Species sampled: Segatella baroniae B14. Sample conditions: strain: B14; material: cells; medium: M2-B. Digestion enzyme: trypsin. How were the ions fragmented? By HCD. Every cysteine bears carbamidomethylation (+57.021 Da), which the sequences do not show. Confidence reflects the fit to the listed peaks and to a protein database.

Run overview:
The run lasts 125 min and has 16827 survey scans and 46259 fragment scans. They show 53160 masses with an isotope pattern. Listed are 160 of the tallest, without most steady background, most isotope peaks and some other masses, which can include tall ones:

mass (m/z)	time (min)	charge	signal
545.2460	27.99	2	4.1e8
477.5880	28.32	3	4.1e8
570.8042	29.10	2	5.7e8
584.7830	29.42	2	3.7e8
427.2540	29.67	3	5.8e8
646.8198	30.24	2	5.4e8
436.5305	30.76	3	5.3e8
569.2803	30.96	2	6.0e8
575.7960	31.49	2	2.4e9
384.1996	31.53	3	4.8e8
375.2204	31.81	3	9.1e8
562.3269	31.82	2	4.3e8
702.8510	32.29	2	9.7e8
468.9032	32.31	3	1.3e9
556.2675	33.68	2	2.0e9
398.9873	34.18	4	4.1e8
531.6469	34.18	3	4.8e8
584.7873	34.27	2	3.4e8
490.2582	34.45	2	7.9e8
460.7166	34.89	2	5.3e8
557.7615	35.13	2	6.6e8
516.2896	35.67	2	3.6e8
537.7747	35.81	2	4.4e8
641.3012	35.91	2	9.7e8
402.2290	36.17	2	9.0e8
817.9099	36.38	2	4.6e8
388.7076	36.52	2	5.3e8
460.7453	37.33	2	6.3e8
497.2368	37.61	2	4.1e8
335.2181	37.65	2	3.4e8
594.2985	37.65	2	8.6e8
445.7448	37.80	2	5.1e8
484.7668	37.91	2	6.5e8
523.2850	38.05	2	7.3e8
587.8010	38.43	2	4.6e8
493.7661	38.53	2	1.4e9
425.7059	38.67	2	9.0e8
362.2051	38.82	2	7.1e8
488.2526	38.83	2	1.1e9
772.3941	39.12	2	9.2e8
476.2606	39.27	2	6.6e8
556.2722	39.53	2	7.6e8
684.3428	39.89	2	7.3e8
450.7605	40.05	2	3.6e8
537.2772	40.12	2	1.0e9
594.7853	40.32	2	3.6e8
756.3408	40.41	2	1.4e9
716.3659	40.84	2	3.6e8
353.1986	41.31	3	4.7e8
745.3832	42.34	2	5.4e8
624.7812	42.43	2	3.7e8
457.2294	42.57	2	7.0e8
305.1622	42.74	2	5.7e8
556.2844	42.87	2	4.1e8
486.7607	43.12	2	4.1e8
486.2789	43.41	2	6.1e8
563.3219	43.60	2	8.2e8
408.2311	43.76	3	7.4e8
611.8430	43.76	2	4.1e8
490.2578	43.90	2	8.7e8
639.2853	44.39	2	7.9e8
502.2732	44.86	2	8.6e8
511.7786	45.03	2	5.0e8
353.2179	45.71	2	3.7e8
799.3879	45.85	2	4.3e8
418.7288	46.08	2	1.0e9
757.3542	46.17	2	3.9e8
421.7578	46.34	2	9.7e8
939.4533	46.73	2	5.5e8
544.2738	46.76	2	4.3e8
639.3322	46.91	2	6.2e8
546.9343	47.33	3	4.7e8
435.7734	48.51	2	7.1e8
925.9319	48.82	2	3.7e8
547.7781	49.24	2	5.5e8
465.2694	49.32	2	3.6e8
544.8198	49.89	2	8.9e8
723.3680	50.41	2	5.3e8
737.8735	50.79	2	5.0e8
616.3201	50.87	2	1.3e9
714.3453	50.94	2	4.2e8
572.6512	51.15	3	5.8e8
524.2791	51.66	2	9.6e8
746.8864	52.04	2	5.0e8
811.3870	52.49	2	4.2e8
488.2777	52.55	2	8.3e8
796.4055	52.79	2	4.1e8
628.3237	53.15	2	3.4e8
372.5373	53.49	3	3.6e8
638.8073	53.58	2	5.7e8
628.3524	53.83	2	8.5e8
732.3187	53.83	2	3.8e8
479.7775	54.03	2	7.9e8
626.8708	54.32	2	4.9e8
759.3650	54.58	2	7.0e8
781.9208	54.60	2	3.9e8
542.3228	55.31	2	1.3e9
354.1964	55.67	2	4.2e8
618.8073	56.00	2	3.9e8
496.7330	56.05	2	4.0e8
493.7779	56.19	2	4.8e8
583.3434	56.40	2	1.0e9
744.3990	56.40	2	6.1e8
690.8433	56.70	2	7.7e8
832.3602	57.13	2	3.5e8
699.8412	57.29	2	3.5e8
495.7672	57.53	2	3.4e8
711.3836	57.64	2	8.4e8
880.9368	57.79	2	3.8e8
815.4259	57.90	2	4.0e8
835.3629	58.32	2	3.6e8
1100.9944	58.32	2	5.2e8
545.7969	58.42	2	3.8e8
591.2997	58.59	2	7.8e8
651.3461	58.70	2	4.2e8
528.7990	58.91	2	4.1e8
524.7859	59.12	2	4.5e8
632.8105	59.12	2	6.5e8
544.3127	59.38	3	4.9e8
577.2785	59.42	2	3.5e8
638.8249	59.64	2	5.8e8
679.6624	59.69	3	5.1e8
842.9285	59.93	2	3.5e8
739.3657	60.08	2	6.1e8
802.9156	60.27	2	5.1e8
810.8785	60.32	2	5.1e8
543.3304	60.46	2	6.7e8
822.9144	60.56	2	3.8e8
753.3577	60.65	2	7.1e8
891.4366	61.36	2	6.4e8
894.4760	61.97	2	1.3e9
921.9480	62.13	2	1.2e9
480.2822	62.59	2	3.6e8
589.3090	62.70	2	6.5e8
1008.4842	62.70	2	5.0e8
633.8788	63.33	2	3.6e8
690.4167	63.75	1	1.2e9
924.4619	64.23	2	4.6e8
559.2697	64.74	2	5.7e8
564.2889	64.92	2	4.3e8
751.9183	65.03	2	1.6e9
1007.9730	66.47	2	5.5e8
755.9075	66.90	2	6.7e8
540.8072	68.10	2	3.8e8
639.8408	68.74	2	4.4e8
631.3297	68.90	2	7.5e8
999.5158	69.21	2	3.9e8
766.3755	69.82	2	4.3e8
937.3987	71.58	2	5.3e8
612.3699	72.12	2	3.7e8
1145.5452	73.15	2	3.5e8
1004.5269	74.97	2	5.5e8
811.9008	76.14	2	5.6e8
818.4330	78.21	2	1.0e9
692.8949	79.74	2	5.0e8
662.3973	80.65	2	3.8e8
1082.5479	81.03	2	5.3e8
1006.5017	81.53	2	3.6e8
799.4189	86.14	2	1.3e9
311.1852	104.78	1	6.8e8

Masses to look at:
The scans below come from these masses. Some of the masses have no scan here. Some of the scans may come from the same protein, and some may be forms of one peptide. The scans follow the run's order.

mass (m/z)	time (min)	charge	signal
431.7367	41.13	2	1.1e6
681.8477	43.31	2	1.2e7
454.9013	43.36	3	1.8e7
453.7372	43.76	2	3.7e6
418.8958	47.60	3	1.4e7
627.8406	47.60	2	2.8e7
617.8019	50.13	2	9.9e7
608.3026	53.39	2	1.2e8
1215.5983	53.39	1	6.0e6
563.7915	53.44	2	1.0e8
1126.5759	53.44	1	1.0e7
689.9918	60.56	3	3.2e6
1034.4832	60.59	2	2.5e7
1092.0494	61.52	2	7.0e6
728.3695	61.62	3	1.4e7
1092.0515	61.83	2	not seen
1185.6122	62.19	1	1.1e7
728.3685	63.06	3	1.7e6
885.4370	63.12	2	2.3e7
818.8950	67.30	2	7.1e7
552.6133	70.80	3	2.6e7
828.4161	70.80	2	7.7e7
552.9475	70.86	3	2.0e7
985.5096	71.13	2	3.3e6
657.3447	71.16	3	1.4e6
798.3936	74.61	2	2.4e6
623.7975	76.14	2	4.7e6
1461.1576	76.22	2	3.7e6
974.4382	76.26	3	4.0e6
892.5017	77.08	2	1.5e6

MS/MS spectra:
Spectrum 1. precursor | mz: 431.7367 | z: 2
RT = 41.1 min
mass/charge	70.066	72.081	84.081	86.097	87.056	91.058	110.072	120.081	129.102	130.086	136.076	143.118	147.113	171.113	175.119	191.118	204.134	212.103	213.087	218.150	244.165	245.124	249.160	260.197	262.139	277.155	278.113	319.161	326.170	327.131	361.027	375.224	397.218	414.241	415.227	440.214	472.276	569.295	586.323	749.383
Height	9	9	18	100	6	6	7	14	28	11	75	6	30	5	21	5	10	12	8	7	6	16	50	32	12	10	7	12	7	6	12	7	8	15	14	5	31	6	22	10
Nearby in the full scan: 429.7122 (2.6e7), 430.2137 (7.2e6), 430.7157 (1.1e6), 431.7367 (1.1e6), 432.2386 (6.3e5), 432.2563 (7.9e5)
Ions assigned:
Imm-P	70.066
Imm-K-NH3	84.081
Imm-L/I	86.097
Imm-N	87.056
y1-H2O	129.102
y1-NH3	130.086
Imm-Y	136.076
y1	147.113
NP internal	212.103
PD internal	213.087
a2	249.160
y2	260.197
b2	277.155
YN internal	278.113
PDL internal	326.170
NPD internal	327.131
y3	375.224
NPDL internal	440.214
y4	472.276
y5-NH3	569.295
y5	586.323
y6	749.383
Best candidate: LYNPDLK
Certainty: 99%
Lower-ranked matches: none
Protein: Outer membrane protein (PBR_0606, D8DZK0, Segatella baroniae)

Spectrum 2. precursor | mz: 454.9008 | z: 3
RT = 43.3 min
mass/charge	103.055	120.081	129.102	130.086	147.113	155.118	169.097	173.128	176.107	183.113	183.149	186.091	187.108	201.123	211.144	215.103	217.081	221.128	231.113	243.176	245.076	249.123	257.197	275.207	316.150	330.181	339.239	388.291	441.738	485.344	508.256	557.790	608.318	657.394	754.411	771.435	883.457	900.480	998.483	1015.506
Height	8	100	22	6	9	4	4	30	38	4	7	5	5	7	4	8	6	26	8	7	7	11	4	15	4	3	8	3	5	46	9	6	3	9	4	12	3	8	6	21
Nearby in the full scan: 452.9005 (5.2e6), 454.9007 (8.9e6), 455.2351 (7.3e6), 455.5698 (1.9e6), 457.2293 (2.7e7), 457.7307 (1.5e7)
Ions assigned:
Imm-F	120.081
y1-H2O	129.102
y1-NH3	130.086
y1	147.113
TV-CO internal	173.128
TV-H2O internal	183.113
PI-CO internal	183.149
VD-CO internal	187.108
TV internal	201.123
PI internal	211.144
VD internal	215.103
DE-CO internal	217.081
a2	221.128
b2-H2O	231.113
y4++	243.176
DE internal	245.076
b2	249.123
y2-H2O	257.197
y2	275.207
TVD internal	316.150
b3-H2O	330.181
PIK internal	339.239
y3	388.291
y8-H2O++	441.738
y4	485.344
y9++	508.256
y10++	557.790
y11++	608.318
y6	657.394
y7-NH3	754.411
y7	771.435
y8-NH3	883.457
y8	900.480
y9-NH3	998.483
y9	1015.506
Best candidate: FTVDENGDPIKK
Certainty: 99%
Lower-ranked matches: none
Protein: Outer membrane protein (PBR_0606, D8DZK0, Segatella baroniae)

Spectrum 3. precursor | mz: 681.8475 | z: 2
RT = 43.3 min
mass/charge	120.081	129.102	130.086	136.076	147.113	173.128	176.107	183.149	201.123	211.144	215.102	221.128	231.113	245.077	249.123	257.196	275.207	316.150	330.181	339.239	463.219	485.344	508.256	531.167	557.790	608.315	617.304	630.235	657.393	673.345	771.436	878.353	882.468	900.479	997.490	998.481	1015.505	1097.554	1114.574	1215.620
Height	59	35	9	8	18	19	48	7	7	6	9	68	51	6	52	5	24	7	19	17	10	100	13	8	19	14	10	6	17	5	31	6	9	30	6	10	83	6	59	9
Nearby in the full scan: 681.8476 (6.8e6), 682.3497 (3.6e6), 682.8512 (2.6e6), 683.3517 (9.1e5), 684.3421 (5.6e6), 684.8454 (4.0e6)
The same neutral mass as scan 2, at another charge and at about the same time. Shared peaks include that scan's y4, y6, y7, y8, y9, y9++, y10++ and y11++.
Ions assigned:
Imm-F	120.081
y1-H2O	129.102
y1-NH3	130.086
y1	147.113
TV-CO internal	173.128
PI-CO internal	183.149
TV internal	201.123
PI internal	211.144
VD internal	215.102
a2	221.128
b2-H2O	231.113
DE internal	245.077
b2	249.123
y2-H2O	257.196
y2	275.207
TVD internal	316.150
b3-H2O	330.181
PIK internal	339.239
b4	463.219
y4	485.344
y9++	508.256
y10++	557.790
y11++	608.315
y6	657.393
y7	771.436
b8	878.353
y8-H2O	882.468
y8	900.479
y9-H2O	997.490
y9-NH3	998.481
y9	1015.505
y10-NH3	1097.554
y10	1114.574
y11	1215.620
Best candidate: FTVDENGDPIKK
Certainty: 99%
Lower-ranked matches: none
Protein: Outer membrane protein (PBR_0606, D8DZK0, Segatella baroniae)

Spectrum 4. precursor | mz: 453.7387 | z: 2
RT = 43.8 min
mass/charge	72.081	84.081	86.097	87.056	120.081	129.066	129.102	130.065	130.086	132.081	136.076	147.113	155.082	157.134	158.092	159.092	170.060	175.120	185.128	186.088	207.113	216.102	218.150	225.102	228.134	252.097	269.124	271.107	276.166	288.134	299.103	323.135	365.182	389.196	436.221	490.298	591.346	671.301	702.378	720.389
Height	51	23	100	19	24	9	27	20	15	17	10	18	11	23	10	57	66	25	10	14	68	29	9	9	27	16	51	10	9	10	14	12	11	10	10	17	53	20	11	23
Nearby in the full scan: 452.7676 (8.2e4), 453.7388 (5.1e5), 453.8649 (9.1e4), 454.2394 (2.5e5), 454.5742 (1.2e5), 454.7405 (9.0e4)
Ions assigned:
Imm-L/I	86.097
y1-NH3	158.092
Imm-W	159.092
y1	175.120
y2	276.166
a2	288.134
y4	490.298
y5	591.346
y6-H2O	702.378
y6	720.389
Best candidate: WETTITR
Certainty: 99%
Lower-ranked matches: none
Protein: Outer membrane protein (PBR_0606, D8DZK0, Segatella baroniae)

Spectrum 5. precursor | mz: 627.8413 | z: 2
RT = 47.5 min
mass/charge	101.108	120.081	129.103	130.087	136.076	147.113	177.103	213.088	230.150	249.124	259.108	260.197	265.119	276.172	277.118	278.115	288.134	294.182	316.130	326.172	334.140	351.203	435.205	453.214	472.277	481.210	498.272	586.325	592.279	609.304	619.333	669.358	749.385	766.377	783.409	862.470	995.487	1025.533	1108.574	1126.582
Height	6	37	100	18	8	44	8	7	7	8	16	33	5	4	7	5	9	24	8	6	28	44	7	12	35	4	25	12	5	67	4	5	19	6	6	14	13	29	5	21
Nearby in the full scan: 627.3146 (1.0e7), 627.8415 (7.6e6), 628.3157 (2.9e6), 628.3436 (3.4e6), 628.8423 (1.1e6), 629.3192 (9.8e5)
Compared with scan 1, this peptide measures about 392.21 Da heavier. The peaks in common include that scan's y1, y2, y4, y5 and y6. Moved by the same mass: scan 1's b2 to 669.358 (b5 here).
Ions assigned:
a1	101.108
y1-H2O	129.103
y1-NH3	130.087
Imm-Y	136.076
y1	147.113
b2	230.150
y2	260.197
PDL internal	326.172
y4	472.277
y5	586.325
precursor-NH3++	619.333
b5	669.358
y6	749.385
b6-NH3	766.377
b6	783.409
y7	862.470
b8	995.487
y8	1025.533
b9	1108.574
y9	1126.582
Best candidate: KTYLYNPDLK
Certainty: 99%
Lower-ranked matches: none
Protein: Outer membrane protein (PBR_0606, D8DZK0, Segatella baroniae)

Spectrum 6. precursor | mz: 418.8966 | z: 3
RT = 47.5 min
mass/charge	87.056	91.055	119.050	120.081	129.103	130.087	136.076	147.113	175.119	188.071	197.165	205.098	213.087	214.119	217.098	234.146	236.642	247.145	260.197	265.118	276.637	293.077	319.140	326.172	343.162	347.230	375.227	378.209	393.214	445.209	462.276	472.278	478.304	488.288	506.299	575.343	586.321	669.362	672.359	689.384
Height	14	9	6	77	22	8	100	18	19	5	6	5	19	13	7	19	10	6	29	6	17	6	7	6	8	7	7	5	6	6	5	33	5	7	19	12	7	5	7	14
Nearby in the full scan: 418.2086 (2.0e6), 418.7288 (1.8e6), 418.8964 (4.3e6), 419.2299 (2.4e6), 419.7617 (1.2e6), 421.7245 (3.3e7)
The same neutral mass as scan 5, at another charge and at about the same time. Recurring here: that scan's b5, y1, y2, y4 and y5.
Ions assigned:
Imm-N	87.056
y1-H2O	129.103
y1-NH3	130.087
Imm-Y	136.076
y1	147.113
PD internal	213.087
y4++	236.642
y2	260.197
TY internal	265.118
PDL internal	326.172
y3	375.227
b3	393.214
y4	472.278
a4	478.304
b4-H2O	488.288
b4	506.299
y5	586.321
b5	669.362
Best candidate: KTYLYNPDLK
Certainty: 99%
Lower-ranked matches: none
Protein: Outer membrane protein (PBR_0606, D8DZK0, Segatella baroniae)

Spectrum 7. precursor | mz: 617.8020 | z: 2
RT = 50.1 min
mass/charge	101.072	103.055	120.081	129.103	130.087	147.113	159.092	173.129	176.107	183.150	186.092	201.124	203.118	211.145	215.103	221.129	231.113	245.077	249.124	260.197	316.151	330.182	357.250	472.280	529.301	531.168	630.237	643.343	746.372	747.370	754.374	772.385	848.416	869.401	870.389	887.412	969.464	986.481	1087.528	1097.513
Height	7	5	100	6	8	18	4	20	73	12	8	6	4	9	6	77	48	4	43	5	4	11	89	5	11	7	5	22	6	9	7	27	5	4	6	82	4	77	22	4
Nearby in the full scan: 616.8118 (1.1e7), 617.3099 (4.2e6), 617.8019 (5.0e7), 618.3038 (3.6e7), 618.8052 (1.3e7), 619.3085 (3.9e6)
Compared with scan 3, the neutral mass is about 128.09 Da lighter. Shared peaks include that scan's b2 and y1. Moved by the same mass: scan 3's y4 to 357.250 (y3 here), y6 to 529.301 (y5 here), y7 to 643.343 (y6 here), y8 to 772.385 (y7 here), y9 to 887.412 (y8 here).
Ions assigned:
Imm-F	120.081
y1-H2O	129.103
y1-NH3	130.087
y1	147.113
TV-CO internal	173.129
PI-CO internal	183.150
TV internal	201.124
PI internal	211.145
VD internal	215.103
a2	221.129
b2-H2O	231.113
DE internal	245.077
b2	249.124
y2	260.197
TVD internal	316.151
b3-H2O	330.182
y3	357.250
y4	472.280
y5	529.301
y6	643.343
y7-H2O	754.374
y7	772.385
y8-H2O	869.401
y8-NH3	870.389
y8	887.412
y9	986.481
y10	1087.528
Best candidate: FTVDENGDPIK
Certainty: 99%
Lower-ranked matches: none
Protein: Outer membrane protein (PBR_0606, D8DZK0, Segatella baroniae)

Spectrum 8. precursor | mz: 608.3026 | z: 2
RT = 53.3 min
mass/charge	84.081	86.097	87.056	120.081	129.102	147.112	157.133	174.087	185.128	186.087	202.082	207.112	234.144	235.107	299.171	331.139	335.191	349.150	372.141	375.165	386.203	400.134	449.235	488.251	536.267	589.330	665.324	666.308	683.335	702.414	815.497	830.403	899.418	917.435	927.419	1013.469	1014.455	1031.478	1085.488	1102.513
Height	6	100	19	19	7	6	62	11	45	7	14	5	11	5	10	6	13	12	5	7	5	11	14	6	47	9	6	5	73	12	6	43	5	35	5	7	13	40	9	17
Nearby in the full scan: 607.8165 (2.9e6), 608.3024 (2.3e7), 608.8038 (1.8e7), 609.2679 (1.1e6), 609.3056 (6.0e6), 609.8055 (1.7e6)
Ions assigned:
Imm-K-NH3	84.081
Imm-L/I	86.097
Imm-N	87.056
Imm-F	120.081
y1-H2O	129.102
y1	147.112
a2	157.133
NS-CO internal	174.087
b2	185.128
AN internal	186.087
NS internal	202.082
SF-CO internal	207.112
y2	234.144
SF internal	235.107
b3	299.171
NSF-H2O internal	331.139
y3	335.191
NSF internal	349.150
b4	386.203
y4	449.235
y5	536.267
y6-H2O	665.324
y6-NH3	666.308
y6	683.335
y7	830.403
y8-H2O	899.418
y8	917.435
y9-H2O	1013.469
y9-NH3	1014.455
y9	1031.478
y10-NH3	1085.488
y10	1102.513
Best candidate: LANSFFSNTSK
Certainty: 99%
Lower-ranked matches: none
Protein: Outer membrane protein (PBR_0606, D8DZK0, Segatella baroniae)

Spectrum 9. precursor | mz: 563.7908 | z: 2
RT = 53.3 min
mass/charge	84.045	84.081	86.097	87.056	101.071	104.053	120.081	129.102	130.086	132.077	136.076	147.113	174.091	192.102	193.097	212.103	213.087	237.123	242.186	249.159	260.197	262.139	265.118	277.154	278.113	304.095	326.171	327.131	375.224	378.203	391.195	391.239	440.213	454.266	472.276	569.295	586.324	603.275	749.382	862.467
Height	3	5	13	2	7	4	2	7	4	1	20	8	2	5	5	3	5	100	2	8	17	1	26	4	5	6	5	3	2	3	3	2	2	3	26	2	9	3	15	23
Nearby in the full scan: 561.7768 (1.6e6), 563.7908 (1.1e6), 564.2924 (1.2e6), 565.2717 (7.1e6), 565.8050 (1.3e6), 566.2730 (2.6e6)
Relative to scan 6, the neutral mass is about 128.10 Da lighter. Shared peaks include scan 6's y1, y2, y3, y4 and y5. Shifted by that mass: scan 6's b3 to 265.118 (b2 here), b4 to 378.203 (b3 here).
Ions assigned:
Imm-K-NH3	84.081
Imm-L/I	86.097
Imm-N	87.056
y1-H2O	129.102
y1-NH3	130.086
Imm-Y	136.076
y1	147.113
NP internal	212.103
PD internal	213.087
a2	237.123
y2-H2O	242.186
YL-CO internal	249.159
y2	260.197
b2	265.118
YL internal	277.154
YN internal	278.113
PDL internal	326.171
NPD internal	327.131
y3	375.224
b3	378.203
LYN internal	391.195
NPDL internal	440.213
y4-H2O	454.266
y4	472.276
y5-NH3	569.295
y5	586.324
y6	749.382
y7	862.467
Best candidate: TYLYNPDLK
Certainty: 99%
Lower-ranked matches: none
Protein: Outer membrane protein (PBR_0606, D8DZK0, Segatella baroniae)

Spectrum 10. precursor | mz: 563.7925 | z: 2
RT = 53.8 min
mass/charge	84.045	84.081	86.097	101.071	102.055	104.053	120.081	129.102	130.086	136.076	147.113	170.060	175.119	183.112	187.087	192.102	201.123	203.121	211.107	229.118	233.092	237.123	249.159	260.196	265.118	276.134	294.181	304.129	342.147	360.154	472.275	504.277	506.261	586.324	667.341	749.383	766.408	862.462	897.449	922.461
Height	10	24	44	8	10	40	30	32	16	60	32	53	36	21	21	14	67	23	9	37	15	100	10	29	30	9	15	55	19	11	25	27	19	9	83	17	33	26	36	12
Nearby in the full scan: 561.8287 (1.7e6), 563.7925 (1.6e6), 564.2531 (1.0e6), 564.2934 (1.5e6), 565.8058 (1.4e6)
The same precursor as scan 9 and at about the same time. The peaks in common include that scan's b2, y1, y2, y4, y5, y6 and y7.
Ions assigned:
Imm-K-NH3	84.081
Imm-L/I	86.097
y1-H2O	129.102
y1-NH3	130.086
Imm-Y	136.076
y1	147.113
a2	237.123
y2	260.196
b2	265.118
y4	472.275
y5	586.324
y6	749.383
y7	862.462
Best candidate: TYLYNPDLK
Certainty: 99%
Lower-ranked matches: none
Protein: Outer membrane protein (PBR_0606, D8DZK0, Segatella baroniae)

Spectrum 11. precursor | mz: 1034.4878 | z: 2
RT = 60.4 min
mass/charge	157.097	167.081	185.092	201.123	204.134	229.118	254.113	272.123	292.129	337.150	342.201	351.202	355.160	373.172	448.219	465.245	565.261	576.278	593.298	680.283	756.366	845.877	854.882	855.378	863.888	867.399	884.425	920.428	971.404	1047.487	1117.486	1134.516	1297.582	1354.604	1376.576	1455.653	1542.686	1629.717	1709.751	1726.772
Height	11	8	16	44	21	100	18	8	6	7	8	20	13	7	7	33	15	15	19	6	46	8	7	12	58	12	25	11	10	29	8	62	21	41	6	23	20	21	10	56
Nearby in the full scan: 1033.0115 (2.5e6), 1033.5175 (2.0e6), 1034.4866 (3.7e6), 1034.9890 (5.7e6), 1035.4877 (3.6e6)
Ions assigned:
PS-CO internal	157.097
PS-H2O internal	167.081
PS internal	185.092
a2	201.123
y2	204.134
b2	229.118
PSS-H2O internal	254.113
PSS internal	272.123
YQ internal	292.129
b3	342.201
y3	351.202
PSST internal	373.172
y4-NH3	448.219
y4	465.245
y5-NH3	576.278
y5	593.298
y6	756.366
y15-H2O++	854.882
y15-NH3++	855.378
y15++	863.888
y7-NH3	867.399
y7	884.425
y16++	920.428
y8	1047.487
y9-NH3	1117.486
y9	1134.516
y10	1297.582
y11	1354.604
y12	1455.653
y13	1542.686
y14	1629.717
y15-NH3	1709.751
y15	1726.772
Best candidate: VEIPSSTGYSYQYQNFGK
Certainty: 99%
Lower-ranked matches: none
Protein: Outer membrane protein (PBR_0606, D8DZK0, Segatella baroniae)

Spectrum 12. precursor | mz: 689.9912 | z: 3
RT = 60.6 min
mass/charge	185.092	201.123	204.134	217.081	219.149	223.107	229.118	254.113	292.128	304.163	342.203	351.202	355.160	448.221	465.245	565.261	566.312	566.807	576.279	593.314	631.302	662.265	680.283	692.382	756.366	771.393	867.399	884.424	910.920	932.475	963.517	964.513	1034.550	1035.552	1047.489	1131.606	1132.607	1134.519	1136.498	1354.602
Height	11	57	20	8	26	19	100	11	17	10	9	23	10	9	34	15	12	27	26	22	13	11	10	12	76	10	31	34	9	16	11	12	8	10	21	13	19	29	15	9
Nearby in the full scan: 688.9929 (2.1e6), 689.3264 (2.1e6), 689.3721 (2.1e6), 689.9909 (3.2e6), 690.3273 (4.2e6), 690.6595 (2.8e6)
Same neutral mass as scan 11, at another charge and at about the same time. The peaks in common include scan 11's y2, y3, y4, y6, y7, y8, y9 and y11.
Ions assigned:
PS internal	185.092
a2	201.123
y2	204.134
b2	229.118
YQ internal	292.128
b3	342.203
y3	351.202
y4-NH3	448.221
y4	465.245
y5-NH3	576.279
y6	756.366
b8	771.393
y7-NH3	867.399
y7	884.424
y8	1047.489
y9	1134.519
y11	1354.602
Best candidate: VEIPSSTGYSYQYQNFGK
Certainty: 99%
Lower-ranked matches: none
Protein: Outer membrane protein (PBR_0606, D8DZK0, Segatella baroniae)

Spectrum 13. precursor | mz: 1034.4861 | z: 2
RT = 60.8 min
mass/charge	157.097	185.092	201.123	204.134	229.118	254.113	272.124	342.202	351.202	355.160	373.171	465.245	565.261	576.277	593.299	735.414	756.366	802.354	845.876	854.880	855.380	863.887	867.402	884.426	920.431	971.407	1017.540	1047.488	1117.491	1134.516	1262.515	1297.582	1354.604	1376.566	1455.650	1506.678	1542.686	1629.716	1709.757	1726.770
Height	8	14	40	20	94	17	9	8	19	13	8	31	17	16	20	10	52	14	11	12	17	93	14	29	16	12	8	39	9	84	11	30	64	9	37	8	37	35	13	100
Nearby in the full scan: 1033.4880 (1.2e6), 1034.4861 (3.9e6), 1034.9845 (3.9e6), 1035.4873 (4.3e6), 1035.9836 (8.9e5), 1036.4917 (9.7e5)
The same precursor as scan 11 and at about the same time. Recurring here: scan 11's y10, y11, y12, y13, y14, y15, y15++ and y16++.
Ions assigned:
PS-CO internal	157.097
PS internal	185.092
a2	201.123
y2	204.134
b2	229.118
PSS-H2O internal	254.113
PSS internal	272.124
b3	342.202
y3	351.202
PSST internal	373.171
y4	465.245
y5-NH3	576.277
y5	593.299
y6	756.366
y15-H2O++	854.880
y15-NH3++	855.380
y15++	863.887
y7-NH3	867.402
y7	884.426
y16++	920.431
y8	1047.488
y9-NH3	1117.491
y9	1134.516
y10	1297.582
y11	1354.604
y12	1455.650
y13	1542.686
y14	1629.716
y15	1726.770
Best candidate: VEIPSSTGYSYQYQNFGK
Certainty: 99%
Lower-ranked matches: none
Protein: Outer membrane protein (PBR_0606, D8DZK0, Segatella baroniae)

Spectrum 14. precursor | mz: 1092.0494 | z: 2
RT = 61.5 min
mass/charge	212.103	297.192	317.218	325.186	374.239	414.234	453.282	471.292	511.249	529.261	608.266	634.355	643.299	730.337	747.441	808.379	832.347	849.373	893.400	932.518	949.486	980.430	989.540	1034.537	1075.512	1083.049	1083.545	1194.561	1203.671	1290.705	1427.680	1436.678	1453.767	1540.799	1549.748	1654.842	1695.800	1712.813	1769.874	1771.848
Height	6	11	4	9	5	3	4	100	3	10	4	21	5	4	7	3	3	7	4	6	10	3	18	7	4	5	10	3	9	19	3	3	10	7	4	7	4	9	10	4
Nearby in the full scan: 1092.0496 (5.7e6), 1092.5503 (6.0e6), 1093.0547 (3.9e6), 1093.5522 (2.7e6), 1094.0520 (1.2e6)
Ions assigned:
PGG internal	212.103
y3	317.218
PGGI internal	325.186
y4	374.239
b4	414.234
y5	471.292
b5-H2O	511.249
b5	529.261
y6	634.355
b6	643.299
b7	730.337
y7	747.441
b8	893.400
y9	932.518
y18++	949.486
b9	980.430
y10	989.540
y20++	1034.537
b10-H2O	1075.512
precursor-H2O++	1083.049
precursor-NH3++	1083.545
b11	1194.561
y12	1203.671
y13	1290.705
y14	1453.767
y15	1540.799
b15	1549.748
y16	1654.842
b16	1712.813
y17	1769.874
Best candidate: DGIKDNSYSLTGGQLYPGGIK
Certainty: 99%
Lower-ranked matches: none
Protein: Outer membrane protein (PBR_0606, D8DZK0, Segatella baroniae)

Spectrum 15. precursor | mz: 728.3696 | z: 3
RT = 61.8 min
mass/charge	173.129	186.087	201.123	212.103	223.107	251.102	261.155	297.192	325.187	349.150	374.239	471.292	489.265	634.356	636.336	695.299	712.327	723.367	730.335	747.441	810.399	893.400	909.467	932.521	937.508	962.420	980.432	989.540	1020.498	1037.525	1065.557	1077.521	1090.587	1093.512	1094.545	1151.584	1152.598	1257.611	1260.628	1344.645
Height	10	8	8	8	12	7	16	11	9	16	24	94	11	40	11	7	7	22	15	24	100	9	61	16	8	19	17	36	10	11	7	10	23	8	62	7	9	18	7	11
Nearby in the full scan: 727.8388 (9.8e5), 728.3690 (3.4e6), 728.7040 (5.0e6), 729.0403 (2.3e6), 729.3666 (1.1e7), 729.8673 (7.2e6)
Same neutral mass as scan 14, in a different charge state and at about the same time. Shared peaks include scan 14's b8, b9, y4, y5, y6, y7, y9 and y10.
Ions assigned:
SL-CO internal	173.129
GQ internal	186.087
SL internal	201.123
PGG internal	212.103
SY-CO internal	223.107
SY internal	251.102
PGGI internal	325.187
y4	374.239
y5	471.292
y6	634.356
b7-H2O	712.327
b7	730.335
y7	747.441
b8	893.400
y9	932.521
b9-H2O	962.420
b9	980.432
y10	989.540
y11	1090.587
b10	1093.512
Best candidate: DGIKDNSYSLTGGQLYPGGIK
Certainty: 99%
Lower-ranked matches: none
Protein: Outer membrane protein (PBR_0606, D8DZK0, Segatella baroniae)

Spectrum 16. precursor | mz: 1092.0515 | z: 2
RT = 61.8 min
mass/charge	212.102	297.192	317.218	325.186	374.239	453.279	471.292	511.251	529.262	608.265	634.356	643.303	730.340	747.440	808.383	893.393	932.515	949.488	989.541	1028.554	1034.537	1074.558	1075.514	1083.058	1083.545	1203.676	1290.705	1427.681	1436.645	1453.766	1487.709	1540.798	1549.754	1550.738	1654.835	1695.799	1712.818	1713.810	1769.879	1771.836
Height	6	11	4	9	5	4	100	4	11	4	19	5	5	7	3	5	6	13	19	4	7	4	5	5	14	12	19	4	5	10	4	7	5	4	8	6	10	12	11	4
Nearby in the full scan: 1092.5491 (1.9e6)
Same neutral mass as scan 15, at another charge and at about the same time. Recurring here: scan 15's b7, b8, y4, y5, y6, y7, y9 and y10.
Ions assigned:
PGG internal	212.102
y3	317.218
PGGI internal	325.186
y4	374.239
y5	471.292
b5-H2O	511.251
b5	529.262
y6	634.356
b6	643.303
b7	730.340
y7	747.440
b8	893.393
y9	932.515
y18++	949.488
y10	989.541
y20++	1034.537
b10-H2O	1075.514
precursor-H2O++	1083.058
precursor-NH3++	1083.545
y12	1203.676
y13	1290.705
y14	1453.766
y15	1540.798
b15	1549.754
y16	1654.835
b16-NH3	1695.799
b16	1712.818
b16 isotope	1713.810
y17	1769.879
Best candidate: DGIKDNSYSLTGGQLYPGGIK
Certainty: 99%
Lower-ranked matches: none
Protein: Outer membrane protein (PBR_0606, D8DZK0, Segatella baroniae)

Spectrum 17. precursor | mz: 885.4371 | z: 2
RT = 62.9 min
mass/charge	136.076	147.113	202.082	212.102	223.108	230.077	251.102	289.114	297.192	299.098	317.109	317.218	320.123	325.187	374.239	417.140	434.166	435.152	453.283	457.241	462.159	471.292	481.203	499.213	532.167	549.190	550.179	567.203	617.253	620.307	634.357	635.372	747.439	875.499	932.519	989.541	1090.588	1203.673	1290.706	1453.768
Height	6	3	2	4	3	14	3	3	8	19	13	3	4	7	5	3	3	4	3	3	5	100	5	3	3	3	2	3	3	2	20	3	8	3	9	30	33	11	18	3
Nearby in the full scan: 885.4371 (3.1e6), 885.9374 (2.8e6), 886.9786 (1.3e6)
Relative to scan 14, this peptide measures about 413.22 Da lighter. Recurring here: that scan's y5, y6, y7, y9, y10, y12, y13 and y14. Shifted by that mass: that scan's b6 to 230.077 (b2 here), b7 to 317.109 (b3 here), b9 to 567.203 (b5 here).
Ions assigned:
Imm-Y	136.076
y1	147.113
a2	202.082
PGG internal	212.102
SY-CO internal	223.108
b2	230.077
SY internal	251.102
a3	289.114
b3-H2O	299.098
b3	317.109
y3	317.218
PGGI internal	325.187
y4	374.239
b4-H2O	462.159
y5	471.292
b5-H2O	549.190
b5-NH3	550.179
b5	567.203
y6	634.357
y7	747.439
y8	875.499
y9	932.519
y10	989.541
y11	1090.588
y12	1203.673
y13	1290.706
y14	1453.768
Best candidate: DNSYSLTGGQLYPGGIK
Certainty: 99%
Lower-ranked matches: none
Protein: Outer membrane protein (PBR_0606, D8DZK0, Segatella baroniae)

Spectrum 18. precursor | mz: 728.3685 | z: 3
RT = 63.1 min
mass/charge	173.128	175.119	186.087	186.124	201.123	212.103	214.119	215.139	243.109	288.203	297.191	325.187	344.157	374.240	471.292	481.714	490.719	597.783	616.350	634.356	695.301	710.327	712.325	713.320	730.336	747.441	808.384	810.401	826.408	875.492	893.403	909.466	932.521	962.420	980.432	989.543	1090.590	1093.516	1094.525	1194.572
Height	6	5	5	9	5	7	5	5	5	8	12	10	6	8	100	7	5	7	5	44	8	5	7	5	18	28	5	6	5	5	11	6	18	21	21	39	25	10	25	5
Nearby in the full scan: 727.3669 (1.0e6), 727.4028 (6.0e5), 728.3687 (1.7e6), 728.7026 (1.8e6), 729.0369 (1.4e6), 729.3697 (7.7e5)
The same neutral mass as scan 14, at another charge, but 2 min later. The peaks in common include that scan's b9, b11, y4, y5, y6, y7, y9 and y10.
Ions assigned:
SL-CO internal	173.128
GQ internal	186.087
SL internal	201.123
PGG internal	212.103
LT internal	215.139
GGQ internal	243.109
PGGI internal	325.187
TGGQ internal	344.157
y4	374.240
y5	471.292
b9-H2O++	481.714
b9++	490.719
b11++	597.783
y6	634.356
b14-NH3++	710.327
b7-H2O	712.325
b7	730.336
y7	747.441
y8	875.492
b8	893.403
y9	932.521
b9-H2O	962.420
b9	980.432
y10	989.543
y11	1090.590
b10	1093.516
b11	1194.572
Best candidate: DGIKDNSYSLTGGQLYPGGIK
Certainty: 99%
Lower-ranked matches: none
Protein: Outer membrane protein (PBR_0606, D8DZK0, Segatella baroniae)

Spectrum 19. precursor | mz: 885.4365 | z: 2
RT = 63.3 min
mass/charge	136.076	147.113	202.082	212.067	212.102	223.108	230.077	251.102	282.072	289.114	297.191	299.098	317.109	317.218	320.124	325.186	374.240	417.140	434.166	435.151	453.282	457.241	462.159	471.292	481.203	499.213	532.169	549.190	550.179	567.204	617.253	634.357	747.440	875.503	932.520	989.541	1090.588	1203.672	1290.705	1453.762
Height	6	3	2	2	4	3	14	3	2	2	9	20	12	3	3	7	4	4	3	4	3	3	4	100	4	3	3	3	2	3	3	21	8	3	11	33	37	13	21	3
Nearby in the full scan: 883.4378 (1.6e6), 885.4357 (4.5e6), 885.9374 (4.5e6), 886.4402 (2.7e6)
The same precursor as scan 17 and at about the same time. The peaks in common include scan 17's y7, y8, y9, y10, y11, y12, y13 and y14.
Ions assigned:
Imm-Y	136.076
y1	147.113
a2	202.082
b2-H2O	212.067
PGG internal	212.102
SY-CO internal	223.108
b2	230.077
SY internal	251.102
a3	289.114
b3-H2O	299.098
b3	317.109
y3	317.218
PGGI internal	325.186
y4	374.240
b4-H2O	462.159
y5	471.292
b5-H2O	549.190
b5-NH3	550.179
b5	567.204
y6	634.357
y7	747.440
y8	875.503
y9	932.520
y10	989.541
y11	1090.588
y12	1203.672
y13	1290.705
y14	1453.762
Best candidate: DNSYSLTGGQLYPGGIK
Certainty: 99%
Lower-ranked matches: none
Protein: Outer membrane protein (PBR_0606, D8DZK0, Segatella baroniae)

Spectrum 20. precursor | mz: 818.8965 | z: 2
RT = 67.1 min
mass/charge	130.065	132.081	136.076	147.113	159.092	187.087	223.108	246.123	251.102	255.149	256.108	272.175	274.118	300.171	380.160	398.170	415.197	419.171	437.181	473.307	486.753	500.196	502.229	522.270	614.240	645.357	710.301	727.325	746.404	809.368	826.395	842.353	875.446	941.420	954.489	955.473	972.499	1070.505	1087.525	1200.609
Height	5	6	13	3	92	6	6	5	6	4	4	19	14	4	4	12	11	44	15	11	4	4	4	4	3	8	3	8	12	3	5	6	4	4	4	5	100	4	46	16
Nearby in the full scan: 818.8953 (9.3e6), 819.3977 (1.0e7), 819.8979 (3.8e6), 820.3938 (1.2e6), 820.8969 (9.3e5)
Ions assigned:
Imm-Y	136.076
y1	147.113
Imm-W	159.092
a2	223.108
SW-CO internal	246.123
b2	251.102
SW-H2O internal	256.108
WI-CO internal	272.175
SW internal	274.118
WI internal	300.171
WID internal	415.197
b3-H2O	419.171
b3	437.181
y4	473.307
y9++	486.753
PETGD internal	500.196
SWID internal	502.229
PETGDN internal	614.240
y6	645.357
y7	746.404
y8	875.446
y9-H2O	954.489
y9-NH3	955.473
y9	972.499
y10-NH3	1070.505
y10	1087.525
y11	1200.609
Best candidate: YSWIDPETGDNLVK
Certainty: 99%
Lower-ranked matches: none
Protein: Outer membrane protein (PBR_0606, D8DZK0, Segatella baroniae)

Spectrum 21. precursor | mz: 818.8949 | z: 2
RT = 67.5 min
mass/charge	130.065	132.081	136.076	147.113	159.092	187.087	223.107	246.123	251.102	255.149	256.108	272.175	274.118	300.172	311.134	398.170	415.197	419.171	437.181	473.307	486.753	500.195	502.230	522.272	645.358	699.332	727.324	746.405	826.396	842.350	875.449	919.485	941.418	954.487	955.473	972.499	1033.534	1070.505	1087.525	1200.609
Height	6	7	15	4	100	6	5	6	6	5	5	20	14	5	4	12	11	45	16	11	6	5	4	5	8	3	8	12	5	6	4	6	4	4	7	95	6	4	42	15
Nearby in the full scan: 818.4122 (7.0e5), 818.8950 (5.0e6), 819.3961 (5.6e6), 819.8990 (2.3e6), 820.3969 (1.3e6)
The same precursor as scan 20 and at about the same time. Shared peaks include that scan's y4, y6, y7, y8, y9, y9++, y10 and y11.
Ions assigned:
Imm-Y	136.076
y1	147.113
Imm-W	159.092
a2	223.107
SW-CO internal	246.123
b2	251.102
SW-H2O internal	256.108
WI-CO internal	272.175
SW internal	274.118
WI internal	300.172
WID internal	415.197
b3-H2O	419.171
b3	437.181
y4	473.307
y9++	486.753
PETGD internal	500.195
SWID internal	502.230
y6	645.358
y7	746.405
y8	875.449
y9-H2O	954.487
y9-NH3	955.473
y9	972.499
y10-NH3	1070.505
y10	1087.525
y11	1200.609
Best candidate: YSWIDPETGDNLVK
Certainty: 99%
Lower-ranked matches: none
Protein: Outer membrane protein (PBR_0606, D8DZK0, Segatella baroniae)

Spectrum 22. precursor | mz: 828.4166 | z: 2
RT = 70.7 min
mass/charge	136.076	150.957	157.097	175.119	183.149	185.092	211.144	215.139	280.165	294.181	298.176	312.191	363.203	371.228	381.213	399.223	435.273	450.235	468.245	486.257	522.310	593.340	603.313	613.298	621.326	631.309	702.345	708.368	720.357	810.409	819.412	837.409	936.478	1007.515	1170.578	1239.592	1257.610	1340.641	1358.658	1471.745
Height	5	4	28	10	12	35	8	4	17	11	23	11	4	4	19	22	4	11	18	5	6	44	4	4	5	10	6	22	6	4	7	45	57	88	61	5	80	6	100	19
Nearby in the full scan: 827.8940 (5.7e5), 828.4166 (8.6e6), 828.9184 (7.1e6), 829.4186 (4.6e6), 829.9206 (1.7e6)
Ions assigned:
Imm-Y	136.076
a2	157.097
y1	175.119
PI-CO internal	183.149
b2	185.092
PI internal	211.144
IT internal	215.139
b3-H2O	280.165
PIT-H2O internal	294.181
b3	298.176
PIT internal	312.191
a4	371.228
b4-H2O	381.213
b4	399.223
y3	435.273
b5-H2O	468.245
b5	486.257
y5	593.340
b6-H2O	631.309
b7-H2O	702.345
y6	708.368
b7	720.357
y7	837.409
y8	936.478
y9	1007.515
y10	1170.578
y11-H2O	1239.592
y11	1257.610
y12-H2O	1340.641
y12	1358.658
y13	1471.745
Best candidate: SPITSYAVEDASFLR
Certainty: 99%
Lower-ranked matches: none
Protein: Outer membrane protein (PBR_0606, D8DZK0, Segatella baroniae)

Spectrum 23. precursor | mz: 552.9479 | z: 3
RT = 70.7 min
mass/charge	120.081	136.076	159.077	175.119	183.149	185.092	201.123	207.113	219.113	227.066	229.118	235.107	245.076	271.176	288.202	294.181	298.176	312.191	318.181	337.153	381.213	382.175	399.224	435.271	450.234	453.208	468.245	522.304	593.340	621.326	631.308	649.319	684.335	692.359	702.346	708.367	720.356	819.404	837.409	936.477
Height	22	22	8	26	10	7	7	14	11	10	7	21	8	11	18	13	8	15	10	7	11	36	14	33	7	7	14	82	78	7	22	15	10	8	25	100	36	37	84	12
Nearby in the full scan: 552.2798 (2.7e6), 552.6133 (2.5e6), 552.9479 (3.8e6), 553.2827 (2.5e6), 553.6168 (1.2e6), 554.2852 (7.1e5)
Ions assigned:
Imm-F	120.081
Imm-Y	136.076
AS internal	159.077
y1	175.119
b2	185.092
VE-CO internal	201.123
YA-CO internal	207.113
ED-H2O internal	227.066
VE internal	229.118
YA internal	235.107
ED internal	245.076
y2-NH3	271.176
y2	288.202
PIT-H2O internal	294.181
b3	298.176
PIT internal	312.191
b4-H2O	381.213
b4	399.224
y3	435.271
b5-H2O	468.245
y4	522.304
y5	593.340
a6	621.326
b6-H2O	631.308
b6	649.319
a7	692.359
b7-H2O	702.346
y6	708.367
b7	720.356
y7-H2O	819.404
y7	837.409
y8	936.477
Best candidate: SPITSYAVEDASFLR via the M+1 peak
Certainty: 99%
Lower-ranked matches: none
Protein: Outer membrane protein (PBR_0606, D8DZK0, Segatella baroniae)

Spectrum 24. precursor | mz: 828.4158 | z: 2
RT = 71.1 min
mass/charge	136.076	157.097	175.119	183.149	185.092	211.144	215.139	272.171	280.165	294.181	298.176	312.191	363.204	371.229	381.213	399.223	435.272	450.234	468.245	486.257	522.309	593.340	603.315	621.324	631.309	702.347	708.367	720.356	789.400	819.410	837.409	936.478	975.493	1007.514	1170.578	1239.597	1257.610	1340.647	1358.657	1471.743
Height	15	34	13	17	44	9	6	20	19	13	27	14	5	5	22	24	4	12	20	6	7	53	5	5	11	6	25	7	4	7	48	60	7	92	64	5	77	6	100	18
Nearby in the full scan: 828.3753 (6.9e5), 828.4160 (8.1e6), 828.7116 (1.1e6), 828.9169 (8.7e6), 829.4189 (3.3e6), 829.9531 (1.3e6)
The same precursor as scan 22 and at about the same time. Shared peaks include scan 22's y6, y7, y8, y9, y10, y11, y12 and y13.
Ions assigned:
Imm-Y	136.076
a2	157.097
y1	175.119
PI-CO internal	183.149
b2	185.092
PI internal	211.144
IT internal	215.139
b3-H2O	280.165
PIT-H2O internal	294.181
b3	298.176
PIT internal	312.191
a4	371.229
b4-H2O	381.213
b4	399.223
y3	435.272
b5-H2O	468.245
b5	486.257
y5	593.340
b6-H2O	631.309
b7-H2O	702.347
y6	708.367
b7	720.356
y7	837.409
y8	936.478
y9	1007.514
y10	1170.578
y11-H2O	1239.597
y11	1257.610
y12-H2O	1340.647
y12	1358.657
y13	1471.743
Best candidate: SPITSYAVEDASFLR
Certainty: 99%
Lower-ranked matches: none
Protein: Outer membrane protein (PBR_0606, D8DZK0, Segatella baroniae)

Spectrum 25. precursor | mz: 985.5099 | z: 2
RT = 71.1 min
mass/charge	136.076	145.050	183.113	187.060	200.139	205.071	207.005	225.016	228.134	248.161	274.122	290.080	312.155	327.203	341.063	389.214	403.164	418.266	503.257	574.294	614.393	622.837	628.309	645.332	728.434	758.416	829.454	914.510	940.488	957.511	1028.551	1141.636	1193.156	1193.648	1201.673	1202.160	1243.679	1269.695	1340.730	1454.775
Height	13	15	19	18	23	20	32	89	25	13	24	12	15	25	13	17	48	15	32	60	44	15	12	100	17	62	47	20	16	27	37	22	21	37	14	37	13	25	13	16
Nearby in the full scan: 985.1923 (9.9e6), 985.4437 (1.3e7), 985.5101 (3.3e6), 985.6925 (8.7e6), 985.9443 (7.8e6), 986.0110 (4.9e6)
Ions assigned:
y2	248.161
b2	274.122
b3	403.164
y4	418.266
y6	614.393
y7	728.434
y8	914.510
y10	1141.636
y12	1269.695
y13	1340.730
y14	1454.775
Best candidate: LCEINAGANIWNPVAVTK
Certainty: 95%
Lower-ranked matches: none
Protein: Outer membrane protein (PBR_0606, D8DZK0, Segatella baroniae)

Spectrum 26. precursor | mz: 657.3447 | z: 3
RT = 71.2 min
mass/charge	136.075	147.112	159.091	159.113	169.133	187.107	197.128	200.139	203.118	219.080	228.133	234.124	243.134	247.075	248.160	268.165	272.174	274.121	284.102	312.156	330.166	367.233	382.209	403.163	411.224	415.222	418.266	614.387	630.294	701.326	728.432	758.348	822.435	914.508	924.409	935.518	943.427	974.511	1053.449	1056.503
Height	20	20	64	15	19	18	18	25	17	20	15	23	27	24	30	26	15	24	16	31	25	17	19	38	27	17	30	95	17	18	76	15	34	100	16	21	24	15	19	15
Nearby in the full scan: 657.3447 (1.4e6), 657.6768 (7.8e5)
Same neutral mass as scan 25, at another charge and at about the same time. Shared peaks include that scan's b2, b3, y2, y4, y6, y7 and y8.
Ions assigned:
y1	147.112
Imm-W	159.091
PV-CO internal	169.133
PV internal	197.128
IN-CO internal	200.139
IN internal	228.133
EI internal	243.134
y2	248.160
PVA internal	268.165
b2	274.121
PVAV internal	367.233
NPVA internal	382.209
b3	403.163
y4	418.266
y6	614.387
b5	630.294
b6	701.326
y7	728.432
b7	758.348
y8	914.508
b9	943.427
b10	1056.503
Best candidate: LCEINAGANIWNPVAVTK
Certainty: 99%
Lower-ranked matches: none
Protein: Outer membrane protein (PBR_0606, D8DZK0, Segatella baroniae)

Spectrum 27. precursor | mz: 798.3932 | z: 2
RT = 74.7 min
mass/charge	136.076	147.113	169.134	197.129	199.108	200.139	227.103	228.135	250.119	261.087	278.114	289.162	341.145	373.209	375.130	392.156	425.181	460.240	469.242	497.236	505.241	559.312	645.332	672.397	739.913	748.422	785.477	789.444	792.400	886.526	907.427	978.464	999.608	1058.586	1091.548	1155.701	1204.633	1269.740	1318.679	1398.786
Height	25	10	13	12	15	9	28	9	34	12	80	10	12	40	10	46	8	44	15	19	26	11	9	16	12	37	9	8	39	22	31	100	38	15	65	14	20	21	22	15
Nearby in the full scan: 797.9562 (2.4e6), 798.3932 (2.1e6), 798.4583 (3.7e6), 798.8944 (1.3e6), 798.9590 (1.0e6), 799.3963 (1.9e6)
Ions assigned:
Imm-Y	136.076
NL-CO internal	200.139
NL internal	228.135
a2	250.119
b2-NH3	261.087
b2	278.114
y2	289.162
b3-NH3	375.130
b3	392.156
b4	505.241
y5	645.332
y6	792.400
y7	907.427
y8	978.464
y9	1091.548
y10	1204.633
y11	1318.679
Best candidate: NYNLIADFNLENR
Certainty: 99%
Lower-ranked matches: none
Protein: Outer membrane protein (PBR_0606, D8DZK0, Segatella baroniae)

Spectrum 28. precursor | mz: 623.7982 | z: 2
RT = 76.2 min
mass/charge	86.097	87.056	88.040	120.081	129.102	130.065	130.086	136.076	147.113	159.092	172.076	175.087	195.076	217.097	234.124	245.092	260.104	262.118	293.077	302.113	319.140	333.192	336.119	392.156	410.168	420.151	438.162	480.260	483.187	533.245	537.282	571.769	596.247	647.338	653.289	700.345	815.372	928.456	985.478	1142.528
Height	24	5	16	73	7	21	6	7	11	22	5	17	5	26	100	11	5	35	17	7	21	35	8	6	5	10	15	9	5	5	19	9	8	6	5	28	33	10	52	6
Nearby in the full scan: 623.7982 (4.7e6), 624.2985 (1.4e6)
Ions assigned:
Imm-L/I	86.097
a1	87.056
Imm-D	88.040
Imm-F	120.081
y1-H2O	129.102
y1-NH3	130.086
Imm-Y	136.076
y1	147.113
Imm-W	159.092
a2	234.124
b2-NH3	245.092
b2	262.118
b3-NH3	302.113
b3	319.140
y2	333.192
DYG internal	336.119
y3	480.260
DYGF internal	483.187
y4	537.282
y5	700.345
y6	815.372
y7	928.456
y8	985.478
Best candidate: NFGIDYGFWK
Certainty: 99%
Lower-ranked matches: none
Protein: Outer membrane protein (PBR_0606, D8DZK0, Segatella baroniae)

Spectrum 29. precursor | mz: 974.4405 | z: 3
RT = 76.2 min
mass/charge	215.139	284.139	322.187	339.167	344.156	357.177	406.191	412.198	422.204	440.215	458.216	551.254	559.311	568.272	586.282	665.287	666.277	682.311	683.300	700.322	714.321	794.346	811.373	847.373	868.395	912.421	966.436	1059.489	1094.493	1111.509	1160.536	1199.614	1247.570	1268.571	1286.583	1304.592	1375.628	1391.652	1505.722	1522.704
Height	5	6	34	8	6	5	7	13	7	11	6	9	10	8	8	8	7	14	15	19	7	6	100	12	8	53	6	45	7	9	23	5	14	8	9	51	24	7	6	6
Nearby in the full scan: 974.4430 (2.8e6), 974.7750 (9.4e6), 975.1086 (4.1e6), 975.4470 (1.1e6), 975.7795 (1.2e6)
Ions assigned:
a2	215.139
PW internal	284.139
y2	322.187
b3-H2O	339.167
NTQ internal	344.156
b3	357.177
y6++	406.191
PWQ internal	412.198
b4-H2O	440.215
y4	551.254
b5-H2O	568.272
b5	586.282
b6-H2O	682.311
b6-NH3	683.300
b6	700.322
y5	714.321
y6-NH3	794.346
y6	811.373
y7	912.421
b8-NH3	966.436
y8	1059.489
b9-NH3	1094.493
b9	1111.509
y9	1160.536
y10	1247.570
y11-H2O	1286.583
y11	1304.592
y12	1375.628
y13	1522.704
Best candidate: ELNTQNPWQSSNFAGSTFTPYNDFR
Certainty: 99%
Lower-ranked matches: none
Protein: Outer membrane protein (PBR_0606, D8DZK0, Segatella baroniae)

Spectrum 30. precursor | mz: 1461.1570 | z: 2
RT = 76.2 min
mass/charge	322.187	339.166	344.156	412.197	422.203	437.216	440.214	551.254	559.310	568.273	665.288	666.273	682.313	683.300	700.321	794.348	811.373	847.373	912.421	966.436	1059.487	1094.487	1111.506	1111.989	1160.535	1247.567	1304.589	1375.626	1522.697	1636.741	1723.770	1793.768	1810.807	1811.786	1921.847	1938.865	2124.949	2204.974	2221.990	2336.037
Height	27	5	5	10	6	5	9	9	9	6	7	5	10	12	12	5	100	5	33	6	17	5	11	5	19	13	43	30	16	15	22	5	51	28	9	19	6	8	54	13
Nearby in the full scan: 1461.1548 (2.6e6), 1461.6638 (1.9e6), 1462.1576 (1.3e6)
Same neutral mass as scan 29, in a different charge state and at about the same time. The peaks in common include that scan's y6, y7, y8, y9, y10, y11, y12 and y13.
Ions assigned:
y2	322.187
b3-H2O	339.166
NTQ internal	344.156
PWQ internal	412.197
y3	437.216
b4-H2O	440.214
y4	551.254
b5-H2O	568.273
b6-H2O	682.313
b6-NH3	683.300
b6	700.321
y6-NH3	794.348
y6	811.373
y7	912.421
b8-NH3	966.436
y8	1059.487
b9-NH3	1094.487
b9	1111.506
y9	1160.535
y10	1247.567
y11	1304.589
y12	1375.626
y13	1522.697
y14	1636.741
y15	1723.770
y16-NH3	1793.768
y16	1810.807
y17-NH3	1921.847
y17	1938.865
y18	2124.949
y19-NH3	2204.974
y19	2221.990
y20	2336.037
Best candidate: ELNTQNPWQSSNFAGSTFTPYNDFR
Certainty: 99%
Lower-ranked matches: none
Protein: Outer membrane protein (PBR_0606, D8DZK0, Segatella baroniae)

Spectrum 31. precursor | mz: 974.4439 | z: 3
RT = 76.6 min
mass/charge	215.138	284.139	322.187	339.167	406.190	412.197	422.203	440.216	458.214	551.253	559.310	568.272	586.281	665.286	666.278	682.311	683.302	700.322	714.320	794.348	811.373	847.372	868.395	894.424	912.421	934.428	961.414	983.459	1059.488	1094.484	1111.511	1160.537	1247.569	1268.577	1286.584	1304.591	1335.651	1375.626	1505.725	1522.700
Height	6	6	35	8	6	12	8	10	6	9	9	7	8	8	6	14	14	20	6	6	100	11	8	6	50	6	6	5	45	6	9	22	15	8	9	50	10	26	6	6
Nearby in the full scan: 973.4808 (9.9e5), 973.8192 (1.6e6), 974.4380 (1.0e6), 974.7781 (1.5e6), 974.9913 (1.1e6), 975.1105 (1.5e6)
The same precursor as scan 29 and at about the same time. The peaks in common include scan 29's y6++, y7, y8, y9, y10, y11, y12 and y13.
Ions assigned:
a2	215.138
PW internal	284.139
y2	322.187
b3-H2O	339.167
y6++	406.190
PWQ internal	412.197
b4-H2O	440.216
y4	551.253
b5-H2O	568.272
b5	586.281
b6-H2O	682.311
b6-NH3	683.302
b6	700.322
y5	714.320
y6-NH3	794.348
y6	811.373
y7	912.421
y17-NH3++	961.414
b8	983.459
y8	1059.488
b9-NH3	1094.484
b9	1111.511
y9	1160.537
y10	1247.569
y11-H2O	1286.584
y11	1304.591
y12	1375.626
y13	1522.700
Best candidate: ELNTQNPWQSSNFAGSTFTPYNDFR
Certainty: 99%
Lower-ranked matches: none
Protein: Outer membrane protein (PBR_0606, D8DZK0, Segatella baroniae)

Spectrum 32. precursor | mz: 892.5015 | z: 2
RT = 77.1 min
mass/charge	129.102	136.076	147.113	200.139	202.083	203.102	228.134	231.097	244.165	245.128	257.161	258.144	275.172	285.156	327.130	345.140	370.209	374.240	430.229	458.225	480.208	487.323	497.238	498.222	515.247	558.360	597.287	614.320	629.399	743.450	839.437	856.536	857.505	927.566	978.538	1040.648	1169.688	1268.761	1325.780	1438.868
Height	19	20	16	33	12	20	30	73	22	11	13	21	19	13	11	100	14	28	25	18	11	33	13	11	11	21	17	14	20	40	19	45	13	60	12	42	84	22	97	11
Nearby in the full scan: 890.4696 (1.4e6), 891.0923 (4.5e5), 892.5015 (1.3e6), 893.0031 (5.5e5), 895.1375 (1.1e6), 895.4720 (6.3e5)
Ions assigned:
y1-H2O	129.102
y1	147.113
NI-CO internal	200.139
a2	203.102
NI internal	228.134
b2	231.097
y2-H2O	257.161
y2-NH3	258.144
y2	275.172
NIG internal	285.156
b3-H2O	327.130
b3	345.140
ALNA internal	370.209
y3	374.240
a4	430.229
b4	458.225
y4	487.323
b5-H2O	497.238
b5-NH3	498.222
b5	515.247
y5	558.360
b6-NH3	597.287
b6	614.320
y6	629.399
y7	743.450
y8	856.536
y9	927.566
y10	1040.648
y11	1169.688
y12	1268.761
y13	1325.780
y14	1438.868
Best candidate: TENIGVELALNAALVQK via the M+1 peak
Certainty: 99%
Lower-ranked matches: none
Protein: Outer membrane protein (PBR_0606, D8DZK0, Segatella baroniae)

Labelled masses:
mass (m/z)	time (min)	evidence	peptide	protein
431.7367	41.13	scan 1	LYNPDLK	Outer membrane protein (D8DZK0)
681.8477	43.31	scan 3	FTVDENGDPIKK	Outer membrane protein (D8DZK0)
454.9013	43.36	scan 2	FTVDENGDPIKK	Outer membrane protein (D8DZK0)
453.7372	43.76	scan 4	WETTITR	Outer membrane protein (D8DZK0)
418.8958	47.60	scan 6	KTYLYNPDLK	Outer membrane protein (D8DZK0)
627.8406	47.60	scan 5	KTYLYNPDLK	Outer membrane protein (D8DZK0)
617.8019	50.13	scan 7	FTVDENGDPIK	Outer membrane protein (D8DZK0)
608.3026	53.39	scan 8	LANSFFSNTSK	Outer membrane protein (D8DZK0)
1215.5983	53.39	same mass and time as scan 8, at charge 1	LANSFFSNTSK	Outer membrane protein (D8DZK0)
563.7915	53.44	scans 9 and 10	TYLYNPDLK	Outer membrane protein (D8DZK0)
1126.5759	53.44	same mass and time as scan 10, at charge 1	TYLYNPDLK	Outer membrane protein (D8DZK0)
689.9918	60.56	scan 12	VEIPSSTGYSYQYQNFGK	Outer membrane protein (D8DZK0)
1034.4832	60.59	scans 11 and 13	VEIPSSTGYSYQYQNFGK	Outer membrane protein (D8DZK0)
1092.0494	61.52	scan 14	DGIKDNSYSLTGGQLYPGGIK	Outer membrane protein (D8DZK0)
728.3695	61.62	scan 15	DGIKDNSYSLTGGQLYPGGIK	Outer membrane protein (D8DZK0)
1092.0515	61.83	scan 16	DGIKDNSYSLTGGQLYPGGIK	Outer membrane protein (D8DZK0)
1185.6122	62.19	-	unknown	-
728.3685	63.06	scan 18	DGIKDNSYSLTGGQLYPGGIK	Outer membrane protein (D8DZK0)
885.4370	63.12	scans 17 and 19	DNSYSLTGGQLYPGGIK	Outer membrane protein (D8DZK0)
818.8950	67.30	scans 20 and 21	YSWIDPETGDNLVK	Outer membrane protein (D8DZK0)
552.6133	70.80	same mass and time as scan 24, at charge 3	SPITSYAVEDASFLR	Outer membrane protein (D8DZK0)
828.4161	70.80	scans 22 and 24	SPITSYAVEDASFLR	Outer membrane protein (D8DZK0)
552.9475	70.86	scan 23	SPITSYAVEDASFLR via the M+1 peak	Outer membrane protein (D8DZK0)
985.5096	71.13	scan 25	LCEINAGANIWNPVAVTK	Outer membrane protein (D8DZK0)
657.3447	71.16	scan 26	LCEINAGANIWNPVAVTK	Outer membrane protein (D8DZK0)
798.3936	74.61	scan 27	NYNLIADFNLENR	Outer membrane protein (D8DZK0)
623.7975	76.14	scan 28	NFGIDYGFWK	Outer membrane protein (D8DZK0)
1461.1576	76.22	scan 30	ELNTQNPWQSSNFAGSTFTPYNDFR	Outer membrane protein (D8DZK0)
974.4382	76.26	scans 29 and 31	ELNTQNPWQSSNFAGSTFTPYNDFR	Outer membrane protein (D8DZK0)
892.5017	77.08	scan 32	TENIGVELALNAALVQK via the M+1 peak	Outer membrane protein (D8DZK0)

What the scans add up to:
- Scans 1, 2, 3, 4, 5, 6, 7, 8, 9, 10, 11, 12, 13, 14, 15, 16, 17, 18, 19, 20, 21, 22, 23, 24, 25, 26, 27, 28, 29, 30, 31 and 32: 17 peptides of Outer membrane protein (PBR_0606, D8DZK0, Segatella baroniae). These scans cover residues 658-684, 705-739, 759-783, 826-858, 900-937 and 957-989 of its 1066 residues.